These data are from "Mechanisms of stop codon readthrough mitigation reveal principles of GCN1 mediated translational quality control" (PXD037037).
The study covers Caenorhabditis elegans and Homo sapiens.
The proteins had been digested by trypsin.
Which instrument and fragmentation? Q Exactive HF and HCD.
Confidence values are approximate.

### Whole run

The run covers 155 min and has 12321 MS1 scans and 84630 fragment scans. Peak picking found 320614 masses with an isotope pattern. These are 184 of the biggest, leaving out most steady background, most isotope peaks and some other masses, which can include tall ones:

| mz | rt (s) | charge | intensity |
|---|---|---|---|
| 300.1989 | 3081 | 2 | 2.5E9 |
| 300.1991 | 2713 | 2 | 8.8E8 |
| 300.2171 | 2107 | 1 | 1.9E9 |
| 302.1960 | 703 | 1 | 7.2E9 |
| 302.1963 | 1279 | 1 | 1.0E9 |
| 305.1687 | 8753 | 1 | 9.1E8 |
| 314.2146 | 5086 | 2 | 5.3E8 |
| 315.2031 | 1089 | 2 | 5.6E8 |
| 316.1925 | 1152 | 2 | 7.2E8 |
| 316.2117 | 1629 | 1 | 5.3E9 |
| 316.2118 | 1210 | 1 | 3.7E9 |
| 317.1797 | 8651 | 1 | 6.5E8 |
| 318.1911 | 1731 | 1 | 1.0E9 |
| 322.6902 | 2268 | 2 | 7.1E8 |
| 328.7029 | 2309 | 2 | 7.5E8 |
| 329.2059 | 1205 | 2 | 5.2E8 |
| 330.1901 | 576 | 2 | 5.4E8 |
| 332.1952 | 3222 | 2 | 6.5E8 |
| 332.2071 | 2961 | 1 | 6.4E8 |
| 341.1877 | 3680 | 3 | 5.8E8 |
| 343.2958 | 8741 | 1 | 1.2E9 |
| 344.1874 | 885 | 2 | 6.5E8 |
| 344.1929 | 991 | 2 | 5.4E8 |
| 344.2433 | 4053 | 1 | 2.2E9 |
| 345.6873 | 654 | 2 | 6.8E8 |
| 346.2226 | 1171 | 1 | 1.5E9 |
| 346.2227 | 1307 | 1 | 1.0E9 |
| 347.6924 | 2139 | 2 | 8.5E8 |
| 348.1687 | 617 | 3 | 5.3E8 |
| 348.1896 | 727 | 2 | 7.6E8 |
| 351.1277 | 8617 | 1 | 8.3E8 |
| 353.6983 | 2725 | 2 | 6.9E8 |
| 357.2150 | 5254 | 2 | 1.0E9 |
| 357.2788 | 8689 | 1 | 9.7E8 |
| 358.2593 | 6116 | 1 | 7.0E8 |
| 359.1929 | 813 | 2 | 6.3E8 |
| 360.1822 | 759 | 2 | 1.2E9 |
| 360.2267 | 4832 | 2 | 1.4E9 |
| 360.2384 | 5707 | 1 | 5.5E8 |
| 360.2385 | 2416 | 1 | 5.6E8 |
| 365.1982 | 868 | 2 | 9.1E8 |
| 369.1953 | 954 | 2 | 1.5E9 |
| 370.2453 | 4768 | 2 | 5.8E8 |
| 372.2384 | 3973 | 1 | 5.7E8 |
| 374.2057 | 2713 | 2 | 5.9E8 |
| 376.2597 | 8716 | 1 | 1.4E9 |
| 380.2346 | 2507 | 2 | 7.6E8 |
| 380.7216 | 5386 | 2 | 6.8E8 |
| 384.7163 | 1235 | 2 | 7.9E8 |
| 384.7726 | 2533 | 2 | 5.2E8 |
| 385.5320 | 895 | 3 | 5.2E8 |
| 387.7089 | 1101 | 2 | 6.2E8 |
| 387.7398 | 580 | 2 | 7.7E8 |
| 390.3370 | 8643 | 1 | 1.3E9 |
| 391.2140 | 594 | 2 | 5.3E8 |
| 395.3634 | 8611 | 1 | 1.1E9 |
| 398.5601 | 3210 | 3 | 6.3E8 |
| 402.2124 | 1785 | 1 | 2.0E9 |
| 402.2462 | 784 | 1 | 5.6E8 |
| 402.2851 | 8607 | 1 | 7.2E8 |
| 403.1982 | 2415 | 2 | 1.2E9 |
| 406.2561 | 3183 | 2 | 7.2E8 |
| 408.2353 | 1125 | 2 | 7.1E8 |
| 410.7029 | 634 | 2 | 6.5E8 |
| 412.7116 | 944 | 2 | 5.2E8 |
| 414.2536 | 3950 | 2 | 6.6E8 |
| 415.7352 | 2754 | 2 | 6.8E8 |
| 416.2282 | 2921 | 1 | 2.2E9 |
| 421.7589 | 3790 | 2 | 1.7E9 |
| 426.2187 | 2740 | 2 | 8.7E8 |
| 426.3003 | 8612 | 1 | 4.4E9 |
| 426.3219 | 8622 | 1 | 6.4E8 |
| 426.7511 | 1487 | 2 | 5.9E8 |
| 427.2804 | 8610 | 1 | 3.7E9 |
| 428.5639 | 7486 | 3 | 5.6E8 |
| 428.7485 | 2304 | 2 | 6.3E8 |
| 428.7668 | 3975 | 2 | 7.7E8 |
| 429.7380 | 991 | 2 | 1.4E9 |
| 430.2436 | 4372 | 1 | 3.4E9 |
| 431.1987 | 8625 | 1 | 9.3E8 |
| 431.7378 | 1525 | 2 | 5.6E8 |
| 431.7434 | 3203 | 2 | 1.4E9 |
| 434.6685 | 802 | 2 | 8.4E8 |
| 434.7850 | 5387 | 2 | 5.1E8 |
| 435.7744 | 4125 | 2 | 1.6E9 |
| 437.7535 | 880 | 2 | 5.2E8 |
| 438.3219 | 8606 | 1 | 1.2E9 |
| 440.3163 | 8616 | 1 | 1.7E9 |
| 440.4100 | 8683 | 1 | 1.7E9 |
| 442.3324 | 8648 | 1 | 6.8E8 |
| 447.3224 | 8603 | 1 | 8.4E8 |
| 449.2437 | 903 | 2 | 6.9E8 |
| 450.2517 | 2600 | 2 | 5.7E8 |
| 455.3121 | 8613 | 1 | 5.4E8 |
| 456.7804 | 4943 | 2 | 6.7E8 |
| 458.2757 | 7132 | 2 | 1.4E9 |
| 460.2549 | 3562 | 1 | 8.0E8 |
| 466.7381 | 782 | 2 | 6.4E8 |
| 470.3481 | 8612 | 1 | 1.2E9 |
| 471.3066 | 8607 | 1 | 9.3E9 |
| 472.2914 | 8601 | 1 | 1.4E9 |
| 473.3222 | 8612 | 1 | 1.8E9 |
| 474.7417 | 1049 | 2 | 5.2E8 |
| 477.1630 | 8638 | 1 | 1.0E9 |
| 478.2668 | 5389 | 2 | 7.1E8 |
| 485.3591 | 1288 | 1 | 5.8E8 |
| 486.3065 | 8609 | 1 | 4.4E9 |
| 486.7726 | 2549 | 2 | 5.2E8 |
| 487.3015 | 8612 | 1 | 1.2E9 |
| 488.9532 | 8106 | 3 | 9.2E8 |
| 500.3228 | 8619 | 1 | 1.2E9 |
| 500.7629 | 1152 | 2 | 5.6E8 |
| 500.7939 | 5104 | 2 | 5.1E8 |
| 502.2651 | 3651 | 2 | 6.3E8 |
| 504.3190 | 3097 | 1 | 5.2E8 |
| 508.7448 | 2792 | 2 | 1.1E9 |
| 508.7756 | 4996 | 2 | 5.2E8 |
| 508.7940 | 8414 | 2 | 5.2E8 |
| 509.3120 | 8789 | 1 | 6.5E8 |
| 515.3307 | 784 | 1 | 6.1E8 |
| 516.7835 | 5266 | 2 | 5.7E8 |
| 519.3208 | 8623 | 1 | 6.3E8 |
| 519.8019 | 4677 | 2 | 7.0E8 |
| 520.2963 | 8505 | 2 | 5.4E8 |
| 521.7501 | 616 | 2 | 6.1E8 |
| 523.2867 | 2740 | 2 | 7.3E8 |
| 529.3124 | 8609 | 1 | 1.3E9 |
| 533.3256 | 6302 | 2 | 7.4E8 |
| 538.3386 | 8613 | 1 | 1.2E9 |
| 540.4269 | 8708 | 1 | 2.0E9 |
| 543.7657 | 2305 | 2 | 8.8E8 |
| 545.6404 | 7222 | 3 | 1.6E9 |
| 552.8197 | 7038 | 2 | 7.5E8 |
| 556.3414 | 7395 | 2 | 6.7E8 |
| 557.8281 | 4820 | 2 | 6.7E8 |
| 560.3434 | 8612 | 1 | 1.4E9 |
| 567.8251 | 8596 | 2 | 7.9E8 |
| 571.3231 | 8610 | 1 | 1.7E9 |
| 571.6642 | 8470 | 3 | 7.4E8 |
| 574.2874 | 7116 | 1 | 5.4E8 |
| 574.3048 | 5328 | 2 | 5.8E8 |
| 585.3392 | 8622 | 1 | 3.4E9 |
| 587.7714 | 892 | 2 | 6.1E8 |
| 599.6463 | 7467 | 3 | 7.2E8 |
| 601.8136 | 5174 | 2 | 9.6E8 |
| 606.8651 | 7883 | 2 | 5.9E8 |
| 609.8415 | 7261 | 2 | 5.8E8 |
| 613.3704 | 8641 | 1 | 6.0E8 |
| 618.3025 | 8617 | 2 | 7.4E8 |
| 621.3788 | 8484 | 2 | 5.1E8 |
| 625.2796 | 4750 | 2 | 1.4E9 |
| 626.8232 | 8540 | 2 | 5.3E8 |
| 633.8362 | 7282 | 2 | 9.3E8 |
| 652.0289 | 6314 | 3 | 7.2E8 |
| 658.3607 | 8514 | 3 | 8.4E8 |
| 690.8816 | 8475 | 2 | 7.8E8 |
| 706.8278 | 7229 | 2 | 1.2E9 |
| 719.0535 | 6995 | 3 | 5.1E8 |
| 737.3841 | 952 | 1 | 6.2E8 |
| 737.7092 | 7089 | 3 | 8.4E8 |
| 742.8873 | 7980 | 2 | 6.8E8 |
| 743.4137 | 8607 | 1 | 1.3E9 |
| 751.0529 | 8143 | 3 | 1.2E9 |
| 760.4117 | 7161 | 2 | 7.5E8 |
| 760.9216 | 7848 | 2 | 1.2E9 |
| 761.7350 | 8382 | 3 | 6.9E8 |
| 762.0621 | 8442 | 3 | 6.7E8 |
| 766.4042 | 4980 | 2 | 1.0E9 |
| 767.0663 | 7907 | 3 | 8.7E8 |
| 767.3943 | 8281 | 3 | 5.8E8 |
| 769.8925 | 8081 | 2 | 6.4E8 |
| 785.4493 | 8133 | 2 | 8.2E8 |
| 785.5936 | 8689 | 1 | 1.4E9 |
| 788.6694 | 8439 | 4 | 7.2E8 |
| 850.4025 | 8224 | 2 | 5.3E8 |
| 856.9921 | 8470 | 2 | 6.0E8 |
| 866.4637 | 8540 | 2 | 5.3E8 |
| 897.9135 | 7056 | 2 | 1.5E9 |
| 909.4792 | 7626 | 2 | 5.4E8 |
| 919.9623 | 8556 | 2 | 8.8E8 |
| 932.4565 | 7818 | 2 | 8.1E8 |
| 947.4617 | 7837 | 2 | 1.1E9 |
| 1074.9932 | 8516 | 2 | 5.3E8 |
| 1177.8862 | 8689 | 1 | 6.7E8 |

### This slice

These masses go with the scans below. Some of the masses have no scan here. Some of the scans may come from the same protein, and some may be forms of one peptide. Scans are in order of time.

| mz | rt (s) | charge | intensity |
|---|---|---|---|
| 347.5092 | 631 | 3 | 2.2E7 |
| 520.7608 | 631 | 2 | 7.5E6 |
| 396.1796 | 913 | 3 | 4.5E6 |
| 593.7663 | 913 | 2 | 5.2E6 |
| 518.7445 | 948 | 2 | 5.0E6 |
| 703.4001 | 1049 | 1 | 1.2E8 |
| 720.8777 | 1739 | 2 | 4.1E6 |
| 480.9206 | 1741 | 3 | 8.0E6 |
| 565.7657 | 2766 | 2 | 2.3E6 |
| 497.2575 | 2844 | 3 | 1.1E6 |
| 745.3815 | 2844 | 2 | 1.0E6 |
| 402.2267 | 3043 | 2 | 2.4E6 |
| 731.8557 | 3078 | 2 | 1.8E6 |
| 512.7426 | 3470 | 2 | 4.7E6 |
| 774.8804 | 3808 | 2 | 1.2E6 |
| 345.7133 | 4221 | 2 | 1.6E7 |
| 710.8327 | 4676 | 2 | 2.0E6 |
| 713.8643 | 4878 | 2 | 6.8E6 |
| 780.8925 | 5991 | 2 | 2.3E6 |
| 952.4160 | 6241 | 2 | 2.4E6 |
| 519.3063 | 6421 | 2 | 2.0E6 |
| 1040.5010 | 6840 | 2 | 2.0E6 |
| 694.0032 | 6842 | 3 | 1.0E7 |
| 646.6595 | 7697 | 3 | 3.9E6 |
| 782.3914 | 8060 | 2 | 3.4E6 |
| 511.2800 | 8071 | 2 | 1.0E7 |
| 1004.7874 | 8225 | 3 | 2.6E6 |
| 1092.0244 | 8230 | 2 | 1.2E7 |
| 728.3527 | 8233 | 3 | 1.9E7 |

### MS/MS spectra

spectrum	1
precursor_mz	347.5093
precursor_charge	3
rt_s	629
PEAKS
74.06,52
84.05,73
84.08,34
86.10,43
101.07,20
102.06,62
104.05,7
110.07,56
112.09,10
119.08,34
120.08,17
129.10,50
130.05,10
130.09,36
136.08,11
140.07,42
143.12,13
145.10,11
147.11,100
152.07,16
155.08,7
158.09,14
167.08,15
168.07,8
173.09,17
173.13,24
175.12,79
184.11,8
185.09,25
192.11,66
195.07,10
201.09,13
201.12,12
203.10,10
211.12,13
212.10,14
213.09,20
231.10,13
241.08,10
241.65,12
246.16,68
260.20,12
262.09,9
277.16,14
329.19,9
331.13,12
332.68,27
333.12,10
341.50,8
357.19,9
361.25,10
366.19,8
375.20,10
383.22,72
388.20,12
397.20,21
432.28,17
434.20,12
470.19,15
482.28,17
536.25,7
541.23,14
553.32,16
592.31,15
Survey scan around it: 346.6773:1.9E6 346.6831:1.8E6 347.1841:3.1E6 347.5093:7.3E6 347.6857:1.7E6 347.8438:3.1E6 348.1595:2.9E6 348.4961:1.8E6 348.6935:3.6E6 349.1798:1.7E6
Peptide candidates: {"QTEEAVHAR": 0.99}
From: Pyr_redox_2 domain-containing protein (wah-1, Q9U229)
Fragment ions: y1 (175.12); imm(E-18) (84.05); y3 (383.22); y2 (246.16); y3^2 (192.11); imm(E) (102.06); imm(H) (110.07); imm(T) (74.06); y6-18^2 (332.68); y7-18^2 (397.20); a1 (101.07); b2-17 (213.09); y4 (482.28); y5 (553.32); b4-18 (470.19); b5-18 (541.23); y1-17 (158.09); y5^2 (277.16); b2-18 (212.10); y4^2 (241.65); imm(R-17) (112.09); y3-17 (366.19); prec-18^3 (341.50)

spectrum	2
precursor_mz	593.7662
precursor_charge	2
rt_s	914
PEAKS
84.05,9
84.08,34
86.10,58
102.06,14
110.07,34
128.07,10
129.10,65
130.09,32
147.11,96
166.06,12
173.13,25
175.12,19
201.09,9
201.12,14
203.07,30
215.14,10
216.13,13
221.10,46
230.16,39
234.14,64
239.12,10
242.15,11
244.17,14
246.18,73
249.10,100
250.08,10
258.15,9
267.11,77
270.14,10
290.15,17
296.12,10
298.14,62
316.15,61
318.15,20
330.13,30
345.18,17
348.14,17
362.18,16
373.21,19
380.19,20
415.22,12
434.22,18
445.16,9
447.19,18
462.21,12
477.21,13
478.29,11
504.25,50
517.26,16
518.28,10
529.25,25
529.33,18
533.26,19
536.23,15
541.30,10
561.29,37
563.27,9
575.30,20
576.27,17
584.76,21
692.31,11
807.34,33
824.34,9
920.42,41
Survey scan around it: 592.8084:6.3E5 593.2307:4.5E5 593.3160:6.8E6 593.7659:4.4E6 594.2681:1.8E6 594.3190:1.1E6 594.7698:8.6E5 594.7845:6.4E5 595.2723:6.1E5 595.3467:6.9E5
Peptide candidates: {"EHLDEEAESK": 0.99}
From: Myosin-3 (myo-3, P12844)
Fragment ions: b2-18 (249.10); y1 (147.11); b2 (267.11); y1-18 (129.10); y2 (234.14); imm(L/I) (86.10); y8 (920.42); imm(K-17) (84.08); imm(H) (110.07); y7 (807.34); y1-17 (130.09); internal EEA (330.13); y9^2 (529.25); prec-18^2 (584.76); b3 (380.19); y4 (434.22); y3-18 (345.18); b3-18 (362.18); a1 (102.06); b4-18 (477.21); y2-18 (216.13); y6 (692.31); a2 (239.12); y5 (563.27); internal EA (201.09); b7 (824.34); internal DEEA (445.16); imm(E-18) (84.05)

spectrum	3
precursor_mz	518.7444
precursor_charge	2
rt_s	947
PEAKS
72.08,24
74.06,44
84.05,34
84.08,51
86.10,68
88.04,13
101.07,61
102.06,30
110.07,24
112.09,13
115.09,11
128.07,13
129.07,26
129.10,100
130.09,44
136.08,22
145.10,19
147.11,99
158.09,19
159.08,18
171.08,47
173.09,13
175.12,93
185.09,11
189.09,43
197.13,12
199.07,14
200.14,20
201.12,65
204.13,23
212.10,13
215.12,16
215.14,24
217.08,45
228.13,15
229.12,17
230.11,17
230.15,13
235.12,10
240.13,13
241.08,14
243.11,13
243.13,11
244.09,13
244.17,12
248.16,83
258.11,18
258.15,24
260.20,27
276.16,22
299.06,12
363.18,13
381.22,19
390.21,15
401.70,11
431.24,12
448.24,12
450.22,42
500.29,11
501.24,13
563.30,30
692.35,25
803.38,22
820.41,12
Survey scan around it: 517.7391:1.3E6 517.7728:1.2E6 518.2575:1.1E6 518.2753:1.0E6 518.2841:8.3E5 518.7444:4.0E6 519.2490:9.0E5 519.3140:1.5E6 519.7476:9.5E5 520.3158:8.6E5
Peptide candidates: {"TDQELSDTK": 0.99}
From: Myosin-3 (myo-3, P12844)
Fragment ions: y1-18 (129.10); y1 (147.11); y2 (248.16); imm(L/I) (86.10); imm(Q) (101.07); imm(K-17) (84.08); b2 (217.08); a1 (74.06); y1-17 (130.09); a2 (189.09); y4 (450.22); imm(E-18) (84.05); y5 (563.30); imm(E) (102.06); y6 (692.35); y7-17 (803.38); b2-18 (199.07); y2-18 (230.15); imm(D) (88.04); y3 (363.18); y7 (820.41); y7-18^2 (401.70)

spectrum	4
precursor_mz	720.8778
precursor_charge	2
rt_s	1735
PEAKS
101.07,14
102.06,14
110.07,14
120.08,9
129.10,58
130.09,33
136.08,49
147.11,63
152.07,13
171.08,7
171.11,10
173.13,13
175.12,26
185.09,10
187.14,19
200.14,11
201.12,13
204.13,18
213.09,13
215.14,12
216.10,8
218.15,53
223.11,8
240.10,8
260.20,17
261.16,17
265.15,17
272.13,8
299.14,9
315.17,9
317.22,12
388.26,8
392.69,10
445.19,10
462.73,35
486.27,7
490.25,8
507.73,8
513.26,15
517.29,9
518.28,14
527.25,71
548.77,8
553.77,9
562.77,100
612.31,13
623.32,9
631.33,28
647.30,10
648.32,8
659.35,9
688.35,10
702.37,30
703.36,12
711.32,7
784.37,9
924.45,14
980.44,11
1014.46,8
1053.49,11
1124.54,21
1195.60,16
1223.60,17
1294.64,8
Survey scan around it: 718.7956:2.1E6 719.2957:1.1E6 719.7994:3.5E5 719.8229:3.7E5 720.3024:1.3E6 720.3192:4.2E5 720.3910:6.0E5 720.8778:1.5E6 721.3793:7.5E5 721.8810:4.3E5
Peptide candidates: {"TIRDHVSDEAVAK": 0.99}
From: DNA replication licensing factor MCM2 (mcm-2, Q9XXI9)
Fragment ions: b10^2 (562.77); b9^2 (527.25); y1 (147.11); y1-18 (129.10); y2 (218.15); b8^2 (462.73); y1-17 (130.09); b10 (1124.54); a2 (187.14); b11 (1223.60); a11 (1195.60); imm(H) (110.07); b8 (924.45); imm(E) (102.06); b11^2 (612.31); y2-17 (201.12); b2 (215.14); y3 (317.22); y2-18 (200.14); b9 (1053.49); internal AV (171.11); b10-18^2 (553.77); b5 (623.32); y5 (517.29); internal RD (272.13); b12 (1294.64); y4 (388.26); b4 (486.27)

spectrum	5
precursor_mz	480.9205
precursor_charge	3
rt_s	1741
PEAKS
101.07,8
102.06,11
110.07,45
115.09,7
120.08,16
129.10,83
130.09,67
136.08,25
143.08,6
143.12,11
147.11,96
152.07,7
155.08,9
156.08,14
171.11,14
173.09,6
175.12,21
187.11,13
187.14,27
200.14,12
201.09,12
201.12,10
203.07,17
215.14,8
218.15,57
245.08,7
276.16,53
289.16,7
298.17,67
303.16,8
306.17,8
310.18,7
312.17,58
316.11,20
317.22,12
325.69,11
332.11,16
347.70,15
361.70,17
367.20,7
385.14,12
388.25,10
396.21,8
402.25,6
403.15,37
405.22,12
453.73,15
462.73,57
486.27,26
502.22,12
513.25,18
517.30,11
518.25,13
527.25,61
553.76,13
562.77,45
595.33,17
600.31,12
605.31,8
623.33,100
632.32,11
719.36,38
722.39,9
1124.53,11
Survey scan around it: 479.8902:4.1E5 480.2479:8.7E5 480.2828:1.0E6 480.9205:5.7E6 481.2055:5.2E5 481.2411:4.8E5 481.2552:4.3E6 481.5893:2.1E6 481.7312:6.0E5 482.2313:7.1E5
Same neutral mass as scan 4, in a different charge state and at about the same time. Recurring here: that scan's b9^2, b10, b10^2, y1, y2, y3, y4 and y5.
Peptide candidates: {"TIRDHVSDEAVAK": 0.99}
From: DNA replication licensing factor MCM2 (mcm-2, Q9XXI9)
Fragment ions: b5 (623.33); y1 (147.11); y1-18 (129.10); y1-17 (130.09); b9^2 (527.25); b5^2 (312.17); b8^2 (462.73); y2 (218.15); b10^2 (562.77); imm(H) (110.07); y7 (719.36); internal SDEA (403.15); a2 (187.14); b4 (486.27); internal DEA (316.11); a5 (595.33); b6^2 (361.70); internal SD (203.07); internal SDE (332.11); b8-18^2 (453.73); internal AV (171.11); internal VS (187.11); b10-18^2 (553.76); b9-18^2 (518.25); internal EA (201.09); y2-18 (200.14); y3 (317.22); b7^2 (405.22); y5 (517.30); imm(E) (102.06); y6 (632.32); b10 (1124.53); internal AV-28 (143.12); y4 (388.25); y2-17 (201.12); b6 (722.39); b5-18 (605.31); b7-18^2 (396.21); b2 (215.14); b5-18^2 (303.16); internal DE (245.08); internal EA-28 (173.09)

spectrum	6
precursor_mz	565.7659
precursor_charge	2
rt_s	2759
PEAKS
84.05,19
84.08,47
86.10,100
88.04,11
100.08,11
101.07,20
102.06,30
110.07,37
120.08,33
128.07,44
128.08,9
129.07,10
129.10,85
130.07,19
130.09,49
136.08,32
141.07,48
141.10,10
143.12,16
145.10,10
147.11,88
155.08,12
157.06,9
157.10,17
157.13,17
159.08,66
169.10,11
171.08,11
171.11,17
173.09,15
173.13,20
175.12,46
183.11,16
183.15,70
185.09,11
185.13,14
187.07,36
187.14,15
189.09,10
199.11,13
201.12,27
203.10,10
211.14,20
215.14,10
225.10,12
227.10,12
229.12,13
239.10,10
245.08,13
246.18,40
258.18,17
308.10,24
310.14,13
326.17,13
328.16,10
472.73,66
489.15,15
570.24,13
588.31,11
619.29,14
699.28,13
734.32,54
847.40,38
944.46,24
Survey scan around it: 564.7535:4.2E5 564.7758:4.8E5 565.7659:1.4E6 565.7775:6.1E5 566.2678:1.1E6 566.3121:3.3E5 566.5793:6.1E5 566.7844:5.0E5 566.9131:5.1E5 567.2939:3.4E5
Peptide candidates: {"GEPLDEDEVK": 0.99}
From: Myosin regulatory light chain 2 (mlc-2, P19626) (or a close relative)
Fragment ions: imm(L/I) (86.10); y1 (147.11); y1-18 (129.10); a2 (159.08); y8^2 (472.73); y6 (734.32); y1-17 (130.09); imm(K-17) (84.08); y2 (246.18); y7 (847.40); b2 (187.07); imm(E) (102.06); y8 (944.46); imm(E-18) (84.05); internal DEDE (489.15); y5 (619.29); internal PLD (326.17); internal PLDED (570.24); internal PLDEDE (699.28); imm(D) (88.04)

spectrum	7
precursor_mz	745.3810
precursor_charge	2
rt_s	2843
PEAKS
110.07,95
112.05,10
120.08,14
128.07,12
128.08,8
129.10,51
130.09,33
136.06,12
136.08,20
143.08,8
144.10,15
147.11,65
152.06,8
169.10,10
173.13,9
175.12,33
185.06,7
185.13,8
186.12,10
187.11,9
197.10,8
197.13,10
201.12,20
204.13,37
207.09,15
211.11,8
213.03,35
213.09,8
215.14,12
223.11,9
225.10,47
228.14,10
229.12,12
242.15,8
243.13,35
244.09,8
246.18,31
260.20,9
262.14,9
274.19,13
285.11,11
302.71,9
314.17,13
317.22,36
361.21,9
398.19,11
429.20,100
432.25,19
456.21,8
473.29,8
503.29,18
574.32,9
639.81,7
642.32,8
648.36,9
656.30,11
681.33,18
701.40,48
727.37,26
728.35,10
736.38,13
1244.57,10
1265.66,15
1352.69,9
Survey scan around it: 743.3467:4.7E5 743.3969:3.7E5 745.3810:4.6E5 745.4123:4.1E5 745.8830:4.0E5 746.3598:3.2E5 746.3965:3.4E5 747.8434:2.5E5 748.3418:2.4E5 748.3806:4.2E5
Peptide candidates: {"HSTTSAASVSSIDVK": 0.99}
From: Ubiquinone biosynthesis O-methyltransferase, mitochondrial (coq-3, O18235)
Fragment ions: imm(H) (110.07); y1 (147.11); y1-18 (129.10); b2 (225.10); y1-17 (130.09); y2 (246.18); b2-18 (207.09); y13 (1265.66); prec-18^2 (736.38); b7 (656.30); b13 (1244.57); y3 (361.21); y6 (648.36); y14 (1352.69); b10-18^2 (456.21); a2 (197.10)

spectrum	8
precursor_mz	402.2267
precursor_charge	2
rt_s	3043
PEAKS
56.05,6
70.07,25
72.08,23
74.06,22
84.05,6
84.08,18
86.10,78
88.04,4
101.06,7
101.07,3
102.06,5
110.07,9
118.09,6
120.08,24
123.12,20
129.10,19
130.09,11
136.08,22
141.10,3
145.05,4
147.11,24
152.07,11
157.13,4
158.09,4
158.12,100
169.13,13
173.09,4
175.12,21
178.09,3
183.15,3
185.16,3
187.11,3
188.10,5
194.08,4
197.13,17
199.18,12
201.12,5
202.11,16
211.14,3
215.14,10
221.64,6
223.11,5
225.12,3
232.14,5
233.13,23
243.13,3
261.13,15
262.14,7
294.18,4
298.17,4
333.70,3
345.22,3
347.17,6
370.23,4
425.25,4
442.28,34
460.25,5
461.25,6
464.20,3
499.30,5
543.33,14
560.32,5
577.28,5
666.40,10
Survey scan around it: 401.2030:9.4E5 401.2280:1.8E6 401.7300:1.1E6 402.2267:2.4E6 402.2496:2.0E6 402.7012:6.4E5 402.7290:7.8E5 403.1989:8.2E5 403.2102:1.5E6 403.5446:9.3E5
Peptide candidates: {"M(+15.99)LTPLGR": 0.99}
From: Serine/threonine-protein phosphatase Pgam5, mitochondrial (pgam-5, Q09422) (or a close relative)
Fragment ions: imm(L/I) (86.10); y4 (442.28); imm(P) (70.07); a2 (233.13); imm(T) (74.06); y1 (175.12); b2-64 (197.13); b2 (261.13); y5 (543.33); y4^2 (221.64); y2 (232.14); y1-17 (158.09); prec-64^2 (370.23); b3-64 (298.17); y4-17 (425.25); y3 (345.22)

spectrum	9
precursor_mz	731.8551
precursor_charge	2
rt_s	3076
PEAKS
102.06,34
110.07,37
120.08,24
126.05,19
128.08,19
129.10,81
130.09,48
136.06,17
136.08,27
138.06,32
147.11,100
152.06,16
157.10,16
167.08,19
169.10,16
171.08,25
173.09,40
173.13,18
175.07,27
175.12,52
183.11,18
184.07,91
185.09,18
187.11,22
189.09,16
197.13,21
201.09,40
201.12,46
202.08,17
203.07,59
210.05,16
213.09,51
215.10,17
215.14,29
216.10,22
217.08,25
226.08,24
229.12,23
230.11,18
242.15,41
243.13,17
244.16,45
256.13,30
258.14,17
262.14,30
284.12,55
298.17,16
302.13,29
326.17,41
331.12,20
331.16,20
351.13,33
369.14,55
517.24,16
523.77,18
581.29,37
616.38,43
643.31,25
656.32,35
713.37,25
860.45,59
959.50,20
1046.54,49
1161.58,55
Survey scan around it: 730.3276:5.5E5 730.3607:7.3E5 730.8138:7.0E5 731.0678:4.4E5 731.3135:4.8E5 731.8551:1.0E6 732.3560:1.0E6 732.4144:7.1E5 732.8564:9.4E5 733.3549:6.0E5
Peptide candidates: {"DSVDSVEDERLAK": 0.99}
From: DNA replication licensing factor MCM2 (mcm-2, Q9XXI9)
Fragment ions: y1 (147.11); y1-18 (129.10); y7 (860.45); b2 (203.07); b3-18 (284.12); y10 (1161.58); y9 (1046.54); y1-17 (130.09); y2-17 (201.12); y5 (616.38); y10^2 (581.29); imm(E) (102.06); b3 (302.13); a2 (175.07); y8 (959.50); y9^2 (523.77)

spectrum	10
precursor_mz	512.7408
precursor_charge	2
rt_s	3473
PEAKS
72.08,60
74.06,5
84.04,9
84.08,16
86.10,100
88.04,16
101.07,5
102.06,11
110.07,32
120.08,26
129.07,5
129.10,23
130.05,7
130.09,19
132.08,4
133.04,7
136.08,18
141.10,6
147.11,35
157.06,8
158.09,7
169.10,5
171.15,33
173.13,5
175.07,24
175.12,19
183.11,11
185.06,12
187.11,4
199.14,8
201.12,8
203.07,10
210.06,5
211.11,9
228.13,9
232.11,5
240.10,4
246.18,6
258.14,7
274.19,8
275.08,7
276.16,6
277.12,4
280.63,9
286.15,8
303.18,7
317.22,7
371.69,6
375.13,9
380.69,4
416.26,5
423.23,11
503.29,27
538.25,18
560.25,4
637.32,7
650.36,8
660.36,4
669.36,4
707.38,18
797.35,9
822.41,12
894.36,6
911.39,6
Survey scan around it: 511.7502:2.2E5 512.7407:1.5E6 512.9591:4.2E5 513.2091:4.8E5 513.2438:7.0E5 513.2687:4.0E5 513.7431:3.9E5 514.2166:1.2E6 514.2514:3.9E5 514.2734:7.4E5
Peptide candidates: no confident match

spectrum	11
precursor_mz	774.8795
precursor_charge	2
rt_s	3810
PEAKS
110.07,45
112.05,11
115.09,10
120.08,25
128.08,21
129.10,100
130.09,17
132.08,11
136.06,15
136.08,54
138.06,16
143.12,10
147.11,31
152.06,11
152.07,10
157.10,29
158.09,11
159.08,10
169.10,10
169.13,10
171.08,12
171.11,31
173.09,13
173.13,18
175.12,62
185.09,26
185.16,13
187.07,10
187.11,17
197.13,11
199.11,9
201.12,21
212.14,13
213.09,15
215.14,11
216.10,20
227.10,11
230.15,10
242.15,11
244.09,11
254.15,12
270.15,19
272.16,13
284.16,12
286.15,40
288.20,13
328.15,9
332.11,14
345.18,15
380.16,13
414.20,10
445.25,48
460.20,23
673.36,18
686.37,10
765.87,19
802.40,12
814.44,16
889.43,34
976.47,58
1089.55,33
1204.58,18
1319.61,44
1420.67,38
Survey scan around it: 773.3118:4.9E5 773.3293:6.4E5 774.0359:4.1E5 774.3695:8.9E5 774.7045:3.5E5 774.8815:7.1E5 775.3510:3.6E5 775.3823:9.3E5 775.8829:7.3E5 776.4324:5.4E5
Peptide candidates: {"KTDDLSSELDAAQR": 0.99}
From: Myosin-3 (myo-3, P12844)
Fragment ions: y1 (175.12); y9 (976.47); y4 (445.25); y12 (1319.61); y2-17 (286.15); y13 (1420.67); y8 (889.43); y10 (1089.55); b4 (460.20); prec-18^2 (765.87); y6 (673.36); y11 (1204.58); b3 (345.18); internal TDD (332.11); b2-18 (212.14); y7 (802.40); y1-17 (158.09); b2 (230.15); b3-17 (328.15)

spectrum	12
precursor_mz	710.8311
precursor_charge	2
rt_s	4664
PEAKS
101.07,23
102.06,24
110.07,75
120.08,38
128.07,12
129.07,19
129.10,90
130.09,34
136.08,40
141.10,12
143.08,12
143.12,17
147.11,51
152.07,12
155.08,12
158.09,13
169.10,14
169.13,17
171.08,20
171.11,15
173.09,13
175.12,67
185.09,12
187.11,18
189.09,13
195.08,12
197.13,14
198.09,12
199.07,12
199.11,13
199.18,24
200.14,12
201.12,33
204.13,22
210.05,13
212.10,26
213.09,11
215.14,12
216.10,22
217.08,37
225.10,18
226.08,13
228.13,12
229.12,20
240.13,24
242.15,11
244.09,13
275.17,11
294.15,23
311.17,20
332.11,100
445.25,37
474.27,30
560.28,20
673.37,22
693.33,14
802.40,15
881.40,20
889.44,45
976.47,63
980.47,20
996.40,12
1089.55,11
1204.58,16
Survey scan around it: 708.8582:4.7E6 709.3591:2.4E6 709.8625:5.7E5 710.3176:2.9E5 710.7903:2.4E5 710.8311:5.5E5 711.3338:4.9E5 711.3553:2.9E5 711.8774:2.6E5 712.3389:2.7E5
Relative to scan 11, this peptide measures about 128.10 Da lighter. The peaks in common include that scan's y1, y4, y6, y7, y8, y9, y10 and y11. Shifted by that mass: that scan's b3 to 217.08 (b2 here), b4 to 332.11 (b3 here).
Peptide candidates: {"TDDLSSELDAAQR": 0.99}
From: Myosin-3 (myo-3, P12844)
Fragment ions: b3 (332.11); y1 (175.12); y9 (976.47); y8 (889.44); y4 (445.25); b2 (217.08); imm(E) (102.06); imm(Q) (101.07); y6 (673.37); y5 (560.28); y11 (1204.58); y7 (802.40); y1-17 (158.09); a2 (189.09); b2-18 (199.07); y10 (1089.55)

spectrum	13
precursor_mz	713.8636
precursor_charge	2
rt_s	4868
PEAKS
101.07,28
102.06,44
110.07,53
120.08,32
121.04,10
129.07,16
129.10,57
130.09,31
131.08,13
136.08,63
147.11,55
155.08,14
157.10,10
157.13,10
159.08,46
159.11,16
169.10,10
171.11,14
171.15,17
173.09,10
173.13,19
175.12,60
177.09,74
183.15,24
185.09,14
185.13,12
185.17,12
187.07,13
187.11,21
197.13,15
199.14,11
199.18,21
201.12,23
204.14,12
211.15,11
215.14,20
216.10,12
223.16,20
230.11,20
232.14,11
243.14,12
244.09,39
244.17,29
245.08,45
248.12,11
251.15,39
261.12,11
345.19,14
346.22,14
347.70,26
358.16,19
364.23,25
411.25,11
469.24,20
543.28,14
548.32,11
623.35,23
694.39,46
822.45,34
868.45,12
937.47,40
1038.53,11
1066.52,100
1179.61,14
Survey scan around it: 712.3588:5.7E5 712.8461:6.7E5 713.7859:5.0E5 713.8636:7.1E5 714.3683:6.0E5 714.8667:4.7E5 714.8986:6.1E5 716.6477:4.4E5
Peptide candidates: {"HLITTGAQDELASA": 0.99}
From: Myosin regulatory light chain 2 (mlc-2, P19626) (or a close relative)
Fragment ions: b10 (1066.52); y2 (177.09); imm(H) (110.07); y2-18 (159.08); b7 (694.39); imm(E) (102.06); b9 (937.47); b2 (251.15); b8 (822.45); imm(Q) (101.07); b7^2 (347.70); b3 (364.23); b6 (623.35); b9^2 (469.24); y3-18 (230.11); a2 (223.16); b3-18 (346.22); b11 (1179.61); b5-18 (548.32); a10 (1038.53); y3 (248.12)

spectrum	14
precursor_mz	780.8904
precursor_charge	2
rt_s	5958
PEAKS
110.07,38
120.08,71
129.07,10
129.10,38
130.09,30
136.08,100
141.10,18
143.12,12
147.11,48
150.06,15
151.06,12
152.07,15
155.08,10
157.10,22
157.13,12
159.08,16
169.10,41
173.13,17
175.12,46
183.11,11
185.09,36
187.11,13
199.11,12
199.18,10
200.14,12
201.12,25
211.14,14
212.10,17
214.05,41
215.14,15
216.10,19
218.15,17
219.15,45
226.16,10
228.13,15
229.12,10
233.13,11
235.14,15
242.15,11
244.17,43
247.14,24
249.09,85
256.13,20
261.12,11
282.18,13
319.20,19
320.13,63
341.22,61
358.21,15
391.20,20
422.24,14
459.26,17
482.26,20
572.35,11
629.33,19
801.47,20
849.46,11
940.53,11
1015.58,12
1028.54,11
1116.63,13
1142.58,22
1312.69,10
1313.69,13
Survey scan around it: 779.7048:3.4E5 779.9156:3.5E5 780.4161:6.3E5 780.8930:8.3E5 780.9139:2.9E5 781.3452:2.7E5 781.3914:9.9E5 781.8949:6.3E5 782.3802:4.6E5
Peptide candidates: {"TM(+15.99)AVNTNALFYTAK": 0.99}
From: DeHydrogenases, Short chain (dhs-19, Q22392)
Fragment ions: imm(Y) (136.08); b2 (249.09); imm(F) (120.08); b3 (320.13); y1 (147.11); y1-18 (129.10); b2-64 (185.09); y1-17 (130.09); y2-17 (201.12); y10 (1142.58); y4 (482.26); b3-64 (256.13); y3 (319.20); y5 (629.33); y2 (218.15); y12 M+1 (1313.69); y2-18 (200.14); y9 (1028.54); y12 (1312.69)

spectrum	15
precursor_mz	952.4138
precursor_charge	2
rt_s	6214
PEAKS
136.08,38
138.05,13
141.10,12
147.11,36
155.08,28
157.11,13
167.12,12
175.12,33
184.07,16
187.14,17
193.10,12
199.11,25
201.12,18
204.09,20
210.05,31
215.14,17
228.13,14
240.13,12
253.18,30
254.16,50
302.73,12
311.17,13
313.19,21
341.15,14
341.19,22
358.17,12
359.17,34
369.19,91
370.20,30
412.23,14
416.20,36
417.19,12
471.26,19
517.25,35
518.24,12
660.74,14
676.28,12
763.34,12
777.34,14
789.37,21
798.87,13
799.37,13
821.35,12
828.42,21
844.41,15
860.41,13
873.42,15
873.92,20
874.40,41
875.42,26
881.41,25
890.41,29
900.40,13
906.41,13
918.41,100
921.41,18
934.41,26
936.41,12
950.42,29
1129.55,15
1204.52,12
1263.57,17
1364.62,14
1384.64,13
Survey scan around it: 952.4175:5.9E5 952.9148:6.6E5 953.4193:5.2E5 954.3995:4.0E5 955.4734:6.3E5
Peptide candidates: unidentified

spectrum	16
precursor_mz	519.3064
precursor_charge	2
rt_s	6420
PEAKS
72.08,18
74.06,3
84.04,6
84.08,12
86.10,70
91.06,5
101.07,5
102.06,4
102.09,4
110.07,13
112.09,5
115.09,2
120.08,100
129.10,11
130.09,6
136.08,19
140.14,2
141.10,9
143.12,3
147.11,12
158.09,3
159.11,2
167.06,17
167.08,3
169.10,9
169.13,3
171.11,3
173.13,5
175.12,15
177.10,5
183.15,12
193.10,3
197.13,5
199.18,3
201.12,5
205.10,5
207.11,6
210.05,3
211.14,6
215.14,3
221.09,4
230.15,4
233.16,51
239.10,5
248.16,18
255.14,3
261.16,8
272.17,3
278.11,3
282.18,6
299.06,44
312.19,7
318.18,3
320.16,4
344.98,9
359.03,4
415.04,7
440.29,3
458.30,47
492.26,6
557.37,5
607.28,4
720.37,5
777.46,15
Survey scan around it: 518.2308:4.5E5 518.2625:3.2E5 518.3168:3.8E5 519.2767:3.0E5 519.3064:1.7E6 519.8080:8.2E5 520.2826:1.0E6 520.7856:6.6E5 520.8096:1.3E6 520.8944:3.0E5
Peptide candidates: {"FLGYVPITK": 0.99}
From: DNA-directed RNA polymerase I subunit RPA2 homolog (rpoa-2, Q27493)
Fragment ions: imm(F) (120.08); imm(L/I) (86.10); a2 (233.16); y4 (458.30); imm(Y) (136.08); imm(V) (72.08); y2 (248.16); y7 (777.46); imm(K-17) (84.08); internal PI-28 (183.15); y1 (147.11); y1-18 (129.10); b2 (261.16); internal PIT (312.19); y1-17 (130.09); internal PI (211.14); y5 (557.37); internal VP (197.13); internal GY (221.09); internal GYV (320.16); y2-18 (230.15); imm(T) (74.06); internal LG-28 (143.12); y4-18 (440.29); internal LG (171.11); internal VP-28 (169.13); internal IT (215.14); internal GY-28 (193.10); b3 (318.18)

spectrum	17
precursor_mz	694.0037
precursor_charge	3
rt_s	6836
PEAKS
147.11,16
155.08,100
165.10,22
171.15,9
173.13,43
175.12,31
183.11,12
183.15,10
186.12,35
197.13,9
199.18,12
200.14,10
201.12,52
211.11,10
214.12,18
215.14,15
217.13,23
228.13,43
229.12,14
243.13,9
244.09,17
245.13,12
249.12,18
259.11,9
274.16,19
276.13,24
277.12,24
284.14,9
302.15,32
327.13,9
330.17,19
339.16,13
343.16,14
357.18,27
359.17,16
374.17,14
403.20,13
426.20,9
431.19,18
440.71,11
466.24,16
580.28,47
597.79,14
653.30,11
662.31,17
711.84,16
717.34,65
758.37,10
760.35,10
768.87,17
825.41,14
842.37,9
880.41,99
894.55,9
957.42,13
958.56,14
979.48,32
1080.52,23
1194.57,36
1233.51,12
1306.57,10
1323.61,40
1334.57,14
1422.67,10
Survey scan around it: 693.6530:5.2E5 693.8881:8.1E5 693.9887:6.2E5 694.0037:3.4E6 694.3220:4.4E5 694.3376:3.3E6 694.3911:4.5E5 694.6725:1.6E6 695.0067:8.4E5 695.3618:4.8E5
Peptide candidates: {"GPFELNVENTVYHNYQR": 0.99}
From: DNA replication licensing factor MCM2 (mcm-2, Q9XXI9)
Fragment ions: b2 (155.08); y6 (880.41); y5 (717.34); internal TV (201.12); y4 (580.28); internal LN (228.13); internal TV-28 (173.13); y10 (1323.61); y9 (1194.57); internal NV-28 (186.12); y7 (979.48); b3 (302.15); y1 (175.12); internal ELN (357.18); internal FE (277.12); internal PF-28 (217.13); y8 (1080.52); a3 (274.16); b4 (431.19); internal NV (214.12); internal FE-28 (249.12); internal EN (244.09); y10^2 (662.31); y12^2 (768.87); y11^2 (711.84); y5^2 (359.17); y3 (466.24); internal EL-28 (215.14); y13^2 (825.41); internal NVE (343.16); internal PFE (374.17); y9^2 (597.79); internal ELN-18 (339.16); a4 (403.20); internal PF (245.13); internal TV-18 (183.11); y10-18^2 (653.30); y6^2 (440.71); y12-17^2 (760.35); y10-17 (1306.57); internal LN-28 (200.14); y11 (1422.67); b3-18 (284.14); internal EL (243.13); internal FE-18 (259.11)

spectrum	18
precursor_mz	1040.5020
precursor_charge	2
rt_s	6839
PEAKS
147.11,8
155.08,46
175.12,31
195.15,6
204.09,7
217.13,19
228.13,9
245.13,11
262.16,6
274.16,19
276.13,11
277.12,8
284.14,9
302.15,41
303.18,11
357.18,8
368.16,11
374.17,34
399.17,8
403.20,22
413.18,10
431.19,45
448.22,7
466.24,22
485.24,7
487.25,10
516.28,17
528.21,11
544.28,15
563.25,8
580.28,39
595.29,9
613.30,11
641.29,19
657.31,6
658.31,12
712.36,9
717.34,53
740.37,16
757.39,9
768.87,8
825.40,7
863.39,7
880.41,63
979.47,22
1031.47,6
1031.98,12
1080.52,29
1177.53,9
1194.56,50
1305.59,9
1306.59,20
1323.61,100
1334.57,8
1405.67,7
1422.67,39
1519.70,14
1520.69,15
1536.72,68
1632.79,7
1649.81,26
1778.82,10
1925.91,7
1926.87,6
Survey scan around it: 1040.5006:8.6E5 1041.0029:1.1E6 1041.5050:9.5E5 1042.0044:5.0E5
The same neutral mass as scan 17, in a different charge state and at about the same time. Recurring here: scan 17's y6, y7, y8, y9, y10, y11, y12^2 and y13^2.
Peptide candidates: {"GPFELNVENTVYHNYQR": 0.99}
From: DNA replication licensing factor MCM2 (mcm-2, Q9XXI9)
Fragment ions: y10 (1323.61); y12 (1536.72); y6 (880.41); y5 (717.34); y9 (1194.56); b2 (155.08); b4 (431.19); b3 (302.15); y4 (580.28); y11 (1422.67); internal PFE (374.17); y1 (175.12); y8 (1080.52); y13 (1649.81); y7 (979.47); a4 (403.20); y3 (466.24); y10-17 (1306.59); b6-17 (641.29); internal PF-28 (217.13); a3 (274.16); a5 (516.28); b7-17 (740.37); b5 (544.28); y12-17 (1519.70); prec-17^2 (1031.98); y2 (303.18); internal PF (245.13); internal PFEL (487.25); b4-18 (413.18); y14 (1778.82); internal LN (228.13); b3-18 (284.14); b7 (757.39); y9-17 (1177.53); y10-18 (1305.59); y12^2 (768.87); internal FE (277.12); internal ELN (357.18); y4-17 (563.25); y13^2 (825.40); y13-17 (1632.79); y15 (1925.91); y6-17 (863.39)

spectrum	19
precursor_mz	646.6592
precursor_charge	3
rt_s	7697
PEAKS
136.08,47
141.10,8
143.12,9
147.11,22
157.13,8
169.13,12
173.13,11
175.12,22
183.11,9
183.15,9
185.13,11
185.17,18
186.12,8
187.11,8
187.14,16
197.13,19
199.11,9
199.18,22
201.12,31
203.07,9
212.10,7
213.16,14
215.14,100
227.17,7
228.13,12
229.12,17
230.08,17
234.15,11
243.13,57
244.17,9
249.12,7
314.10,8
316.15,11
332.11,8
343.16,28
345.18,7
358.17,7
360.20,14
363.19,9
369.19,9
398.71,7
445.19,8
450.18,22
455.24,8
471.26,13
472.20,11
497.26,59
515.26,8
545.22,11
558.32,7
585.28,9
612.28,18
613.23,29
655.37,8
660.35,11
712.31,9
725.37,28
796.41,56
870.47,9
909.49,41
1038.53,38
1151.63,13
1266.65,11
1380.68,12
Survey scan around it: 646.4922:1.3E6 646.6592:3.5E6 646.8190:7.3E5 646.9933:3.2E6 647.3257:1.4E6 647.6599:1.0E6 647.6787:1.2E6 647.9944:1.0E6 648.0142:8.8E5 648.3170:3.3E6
Peptide candidates: {"LESDINDLEIALDHANR": 0.99}
From: Myosin-3 (myo-3, P12844)
Fragment ions: a2 (215.14); y4 (497.26); b2 (243.13); y7 (796.41); y8 (909.49); y9 (1038.53); internal DI-28 (201.12); internal DIN (343.16); y6 (725.37); y1 (175.12); y5 (612.28); internal DI (229.12); internal ND (230.08); y3 (360.20); y10 (1151.63); y12 (1380.68); internal IN (228.13); y11 (1266.65); internal IA (185.13); internal SDI (316.15); y6^2 (363.19); internal SD (203.07); b4 (445.19); internal IA-28 (157.13); internal ESD (332.11); internal ESD-18 (314.10); y8^2 (455.24); y7^2 (398.71)

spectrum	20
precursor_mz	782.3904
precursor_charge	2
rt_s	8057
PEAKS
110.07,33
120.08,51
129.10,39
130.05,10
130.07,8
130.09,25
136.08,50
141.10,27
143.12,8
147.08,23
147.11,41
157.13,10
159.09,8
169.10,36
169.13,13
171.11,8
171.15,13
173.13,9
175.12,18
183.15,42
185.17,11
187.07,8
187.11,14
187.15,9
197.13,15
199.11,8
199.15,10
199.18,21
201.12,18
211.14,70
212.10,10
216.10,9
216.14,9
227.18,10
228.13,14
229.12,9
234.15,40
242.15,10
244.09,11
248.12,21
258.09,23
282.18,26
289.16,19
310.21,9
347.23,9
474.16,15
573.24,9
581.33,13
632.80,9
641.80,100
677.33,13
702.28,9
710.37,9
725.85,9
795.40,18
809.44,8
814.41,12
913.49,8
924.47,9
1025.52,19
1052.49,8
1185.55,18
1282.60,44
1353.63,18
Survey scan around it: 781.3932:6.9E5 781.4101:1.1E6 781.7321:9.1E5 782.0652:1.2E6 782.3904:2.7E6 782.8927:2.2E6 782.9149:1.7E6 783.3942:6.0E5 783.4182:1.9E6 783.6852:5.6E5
Peptide candidates: {"LPAPC(+57.02)TDVESFLSK": 0.99}
From: Integrator complex subunit 1 R4 domain-containing protein (CELE_F32H2.10, Q95QH1)
Fragment ions: y11^2 (641.80); b2 (211.14); imm(F) (120.08); y11 (1282.60); a2 (183.15); y1 (147.11); y2 (234.15); y1-18 (129.10); internal PA (169.10); internal PA-28 (141.10); b3 (282.18); y1-17 (130.09); y9 (1025.52); y12 (1353.63); y10 (1185.55); internal LS (201.12); internal PC(+57.02)TD (474.16); y5 (581.33); y12^2 (677.33); y6 (710.37); internal PC(+57.02)TDVE (702.28); y13^2 (725.85); internal VE (229.12); y8 (924.47); internal LS-28 (173.13); y3 (347.23); y11-18^2 (632.80); y2-18 (216.14); y7 (809.44)

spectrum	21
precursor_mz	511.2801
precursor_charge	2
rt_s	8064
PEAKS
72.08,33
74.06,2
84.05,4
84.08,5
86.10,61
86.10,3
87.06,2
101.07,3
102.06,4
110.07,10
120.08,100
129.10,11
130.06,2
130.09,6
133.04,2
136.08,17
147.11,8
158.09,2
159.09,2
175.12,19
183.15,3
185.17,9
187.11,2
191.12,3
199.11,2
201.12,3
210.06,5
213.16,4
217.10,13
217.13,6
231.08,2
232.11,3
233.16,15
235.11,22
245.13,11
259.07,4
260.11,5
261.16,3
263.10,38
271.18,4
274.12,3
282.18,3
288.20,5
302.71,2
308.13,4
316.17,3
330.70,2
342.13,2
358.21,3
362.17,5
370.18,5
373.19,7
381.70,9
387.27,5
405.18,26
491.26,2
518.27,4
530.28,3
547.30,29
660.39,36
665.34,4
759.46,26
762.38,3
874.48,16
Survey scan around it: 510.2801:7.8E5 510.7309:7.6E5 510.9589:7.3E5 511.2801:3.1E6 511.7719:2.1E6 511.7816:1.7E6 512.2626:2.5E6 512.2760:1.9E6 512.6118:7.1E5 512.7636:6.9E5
Peptide candidates: {"FDVLC(+57.02)VIR": 0.99}
From: DNA replication licensing factor MCM2 (mcm-2, Q9XXI9)
Fragment ions: imm(F) (120.08); imm(L/I) (86.10); b2 (263.10); y5 (660.39); imm(V) (72.08); y4 (547.30); y6 (759.46); a2 (235.11); y1 (175.12); y7 (874.48); internal VL-28 (185.17); internal VLC(+57.02) (373.19); internal C(+57.02)V (260.11); y3 (387.27); b3 (362.17); y2 (288.20); internal VL (213.16); y2-17 (271.18); internal LC(+57.02) (274.12); internal C(+57.02)V-28 (232.11); y4-17 (530.28); y1-17 (158.09); imm(C(cam)) (133.04); y5^2 (330.70)

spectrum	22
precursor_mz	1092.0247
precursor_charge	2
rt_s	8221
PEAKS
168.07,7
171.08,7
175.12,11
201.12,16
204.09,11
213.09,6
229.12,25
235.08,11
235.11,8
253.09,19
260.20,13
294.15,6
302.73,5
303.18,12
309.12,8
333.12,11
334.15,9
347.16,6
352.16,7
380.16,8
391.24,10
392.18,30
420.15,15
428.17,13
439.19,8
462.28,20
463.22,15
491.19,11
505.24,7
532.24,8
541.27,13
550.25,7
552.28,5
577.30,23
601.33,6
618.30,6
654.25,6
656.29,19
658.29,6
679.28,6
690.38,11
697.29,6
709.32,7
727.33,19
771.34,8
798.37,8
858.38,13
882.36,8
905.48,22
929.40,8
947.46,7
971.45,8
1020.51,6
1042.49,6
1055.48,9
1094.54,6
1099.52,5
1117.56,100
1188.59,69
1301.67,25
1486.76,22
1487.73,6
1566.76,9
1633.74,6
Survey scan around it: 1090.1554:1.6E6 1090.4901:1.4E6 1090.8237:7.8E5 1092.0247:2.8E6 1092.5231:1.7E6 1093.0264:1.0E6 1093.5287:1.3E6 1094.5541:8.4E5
Peptide candidates: {"DLYASM(+15.99)GQIAPDSQIDAMIK": 0.99}
From: Myosin regulatory light chain 2 (mlc-2, P19626) (or a close relative)
Fragment ions: y10 (1117.56); y11 (1188.59); b3 (392.18); y12 (1301.67); b2 (229.12); y5 (577.30); y8 (905.48); y14 (1486.76); y4 (462.28); internal PDSQID (656.29); a2 (201.12); internal SM(+15.99)GQ (420.15); b4 (463.22); internal PDSQI (541.27); y2 (260.20); internal M(+15.99)GQ (333.12); internal SM(+15.99) (235.08); y6 (690.38); y3 (391.24); b8 (882.36); internal YA (235.11); b5-18 (532.24); b5 (550.25); internal PD (213.09); b6-18 (679.28); b6 (697.29); y9 (1020.51)

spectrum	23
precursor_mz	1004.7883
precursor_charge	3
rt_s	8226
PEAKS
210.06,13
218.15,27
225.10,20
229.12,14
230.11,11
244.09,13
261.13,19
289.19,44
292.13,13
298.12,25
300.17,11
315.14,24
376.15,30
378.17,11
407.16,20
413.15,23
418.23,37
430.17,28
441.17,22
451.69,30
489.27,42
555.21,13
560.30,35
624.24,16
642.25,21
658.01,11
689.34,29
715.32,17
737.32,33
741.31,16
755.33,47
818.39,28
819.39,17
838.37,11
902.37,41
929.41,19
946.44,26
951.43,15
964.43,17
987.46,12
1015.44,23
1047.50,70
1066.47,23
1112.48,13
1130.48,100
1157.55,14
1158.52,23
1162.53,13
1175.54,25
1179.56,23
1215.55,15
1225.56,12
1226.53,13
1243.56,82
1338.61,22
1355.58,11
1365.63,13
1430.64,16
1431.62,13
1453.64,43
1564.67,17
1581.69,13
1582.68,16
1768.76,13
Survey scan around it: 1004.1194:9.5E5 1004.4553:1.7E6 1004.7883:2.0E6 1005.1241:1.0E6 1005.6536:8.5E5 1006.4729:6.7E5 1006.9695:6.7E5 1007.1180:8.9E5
Peptide candidates: {"HSTDNSLM(+15.99)LDIWQDYQTQEEAAEAAK at M+2": 0.99}
From: Myosin-3 (myo-3, P12844)
Fragment ions: b10 (1130.48); b11 (1243.56); y10 (1047.50); b7 (755.33); y3 (289.19); y13 (1453.64); y5 (489.27); b8 (902.37); y4 (418.23); y6 (560.30); b7-18 (737.32); internal M(+15.99)LD (376.15); b8^2 (451.69); y7 (689.34); y8 (818.39); internal WQD (430.17); y2 (218.15); y9 (946.44); y11 (1175.54); internal WQ (315.14); y11-17 (1158.52); b9 (1015.44); b11-64 (1179.56); b10-64 (1066.47); y12 (1338.61); b4 (441.17); b6 (642.25); internal QDY (407.16); b2 (225.10); y9-17 (929.41); internal LM(+15.99) (261.13); b12^2 (715.32); y14-17 (1564.67); b6-18 (624.24); y11-18 (1157.55); internal LD (229.12); b10-18 (1112.48); b11-17 (1226.53); b5 (555.21); y14 (1581.69); internal YQ (292.13); b12-64 (1365.63); internal QD (244.09); a9 (987.46); b11-18 (1225.56); internal QT (230.11); internal IW (300.17); b7^2 (378.17); b8-64 (838.37)

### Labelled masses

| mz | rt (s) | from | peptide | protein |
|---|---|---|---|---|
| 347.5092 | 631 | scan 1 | QTEEAVHAR | wah-1 |
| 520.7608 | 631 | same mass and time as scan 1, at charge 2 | QTEEAVHAR | wah-1 |
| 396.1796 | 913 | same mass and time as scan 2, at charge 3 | EHLDEEAESK | myo-3 |
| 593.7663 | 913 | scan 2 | EHLDEEAESK | myo-3 |
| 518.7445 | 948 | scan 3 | TDQELSDTK | myo-3 |
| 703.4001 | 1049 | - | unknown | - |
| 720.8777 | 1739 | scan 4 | TIRDHVSDEAVAK | mcm-2 |
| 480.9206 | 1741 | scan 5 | TIRDHVSDEAVAK | mcm-2 |
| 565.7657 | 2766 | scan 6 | GEPLDEDEVK | mlc-2 (or a close relative) |
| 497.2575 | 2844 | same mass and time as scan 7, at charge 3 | HSTTSAASVSSIDVK | coq-3 |
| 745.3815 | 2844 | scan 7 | HSTTSAASVSSIDVK | coq-3 |
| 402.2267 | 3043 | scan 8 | M(+15.99)LTPLGR | pgam-5 (or a close relative) |
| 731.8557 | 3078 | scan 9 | DSVDSVEDERLAK | mcm-2 |
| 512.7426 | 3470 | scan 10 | unknown | - |
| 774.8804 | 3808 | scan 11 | KTDDLSSELDAAQR | myo-3 |
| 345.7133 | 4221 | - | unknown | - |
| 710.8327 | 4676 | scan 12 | TDDLSSELDAAQR | myo-3 |
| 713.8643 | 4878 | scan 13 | HLITTGAQDELASA | mlc-2 (or a close relative) |
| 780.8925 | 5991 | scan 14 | TM(+15.99)AVNTNALFYTAK | dhs-19 |
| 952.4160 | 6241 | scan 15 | unknown | - |
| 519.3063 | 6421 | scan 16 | FLGYVPITK | rpoa-2 |
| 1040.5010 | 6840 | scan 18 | GPFELNVENTVYHNYQR | mcm-2 |
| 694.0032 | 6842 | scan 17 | GPFELNVENTVYHNYQR | mcm-2 |
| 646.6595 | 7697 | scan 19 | LESDINDLEIALDHANR | myo-3 |
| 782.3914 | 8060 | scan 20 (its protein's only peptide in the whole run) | LPAPC(+57.02)TDVESFLSK | Integrator complex subunit 1 R4 domain-containing protein (Q95QH1) (rests on one peptide) |
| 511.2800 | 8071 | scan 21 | FDVLC(+57.02)VIR | mcm-2 |
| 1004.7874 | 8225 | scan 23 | HSTDNSLM(+15.99)LDIWQDYQTQEEAAEAAK at M+2 | myo-3 |
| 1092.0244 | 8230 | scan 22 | DLYASM(+15.99)GQIAPDSQIDAMIK | mlc-2 (or a close relative) |
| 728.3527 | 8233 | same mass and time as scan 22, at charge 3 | DLYASM(+15.99)GQIAPDSQIDAMIK | mlc-2 (or a close relative) |

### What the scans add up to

- Scans 2, 3, 11, 12, 19 and 23: 6 peptides of Myosin-3 (myo-3, P12844). These scans cover residues 616-641, 956-964, 1358-1367, 1472-1485 and 1631-1647 of its 1969 residues.
- Scans 4, 5, 9, 17, 18 and 21: 4 peptides of DNA replication licensing factor MCM2 (mcm-2, Q9XXI9). These scans cover residues 154-166, 335-351 and 632-652 of its 881 residues.
- Scans 6, 13 and 22: 3 peptides of Myosin regulatory light chain 2 (mlc-2, P19626). These scans cover residues 51-70, 127-136 and 157-170 of its 170 residues. Each could also come from a close relative.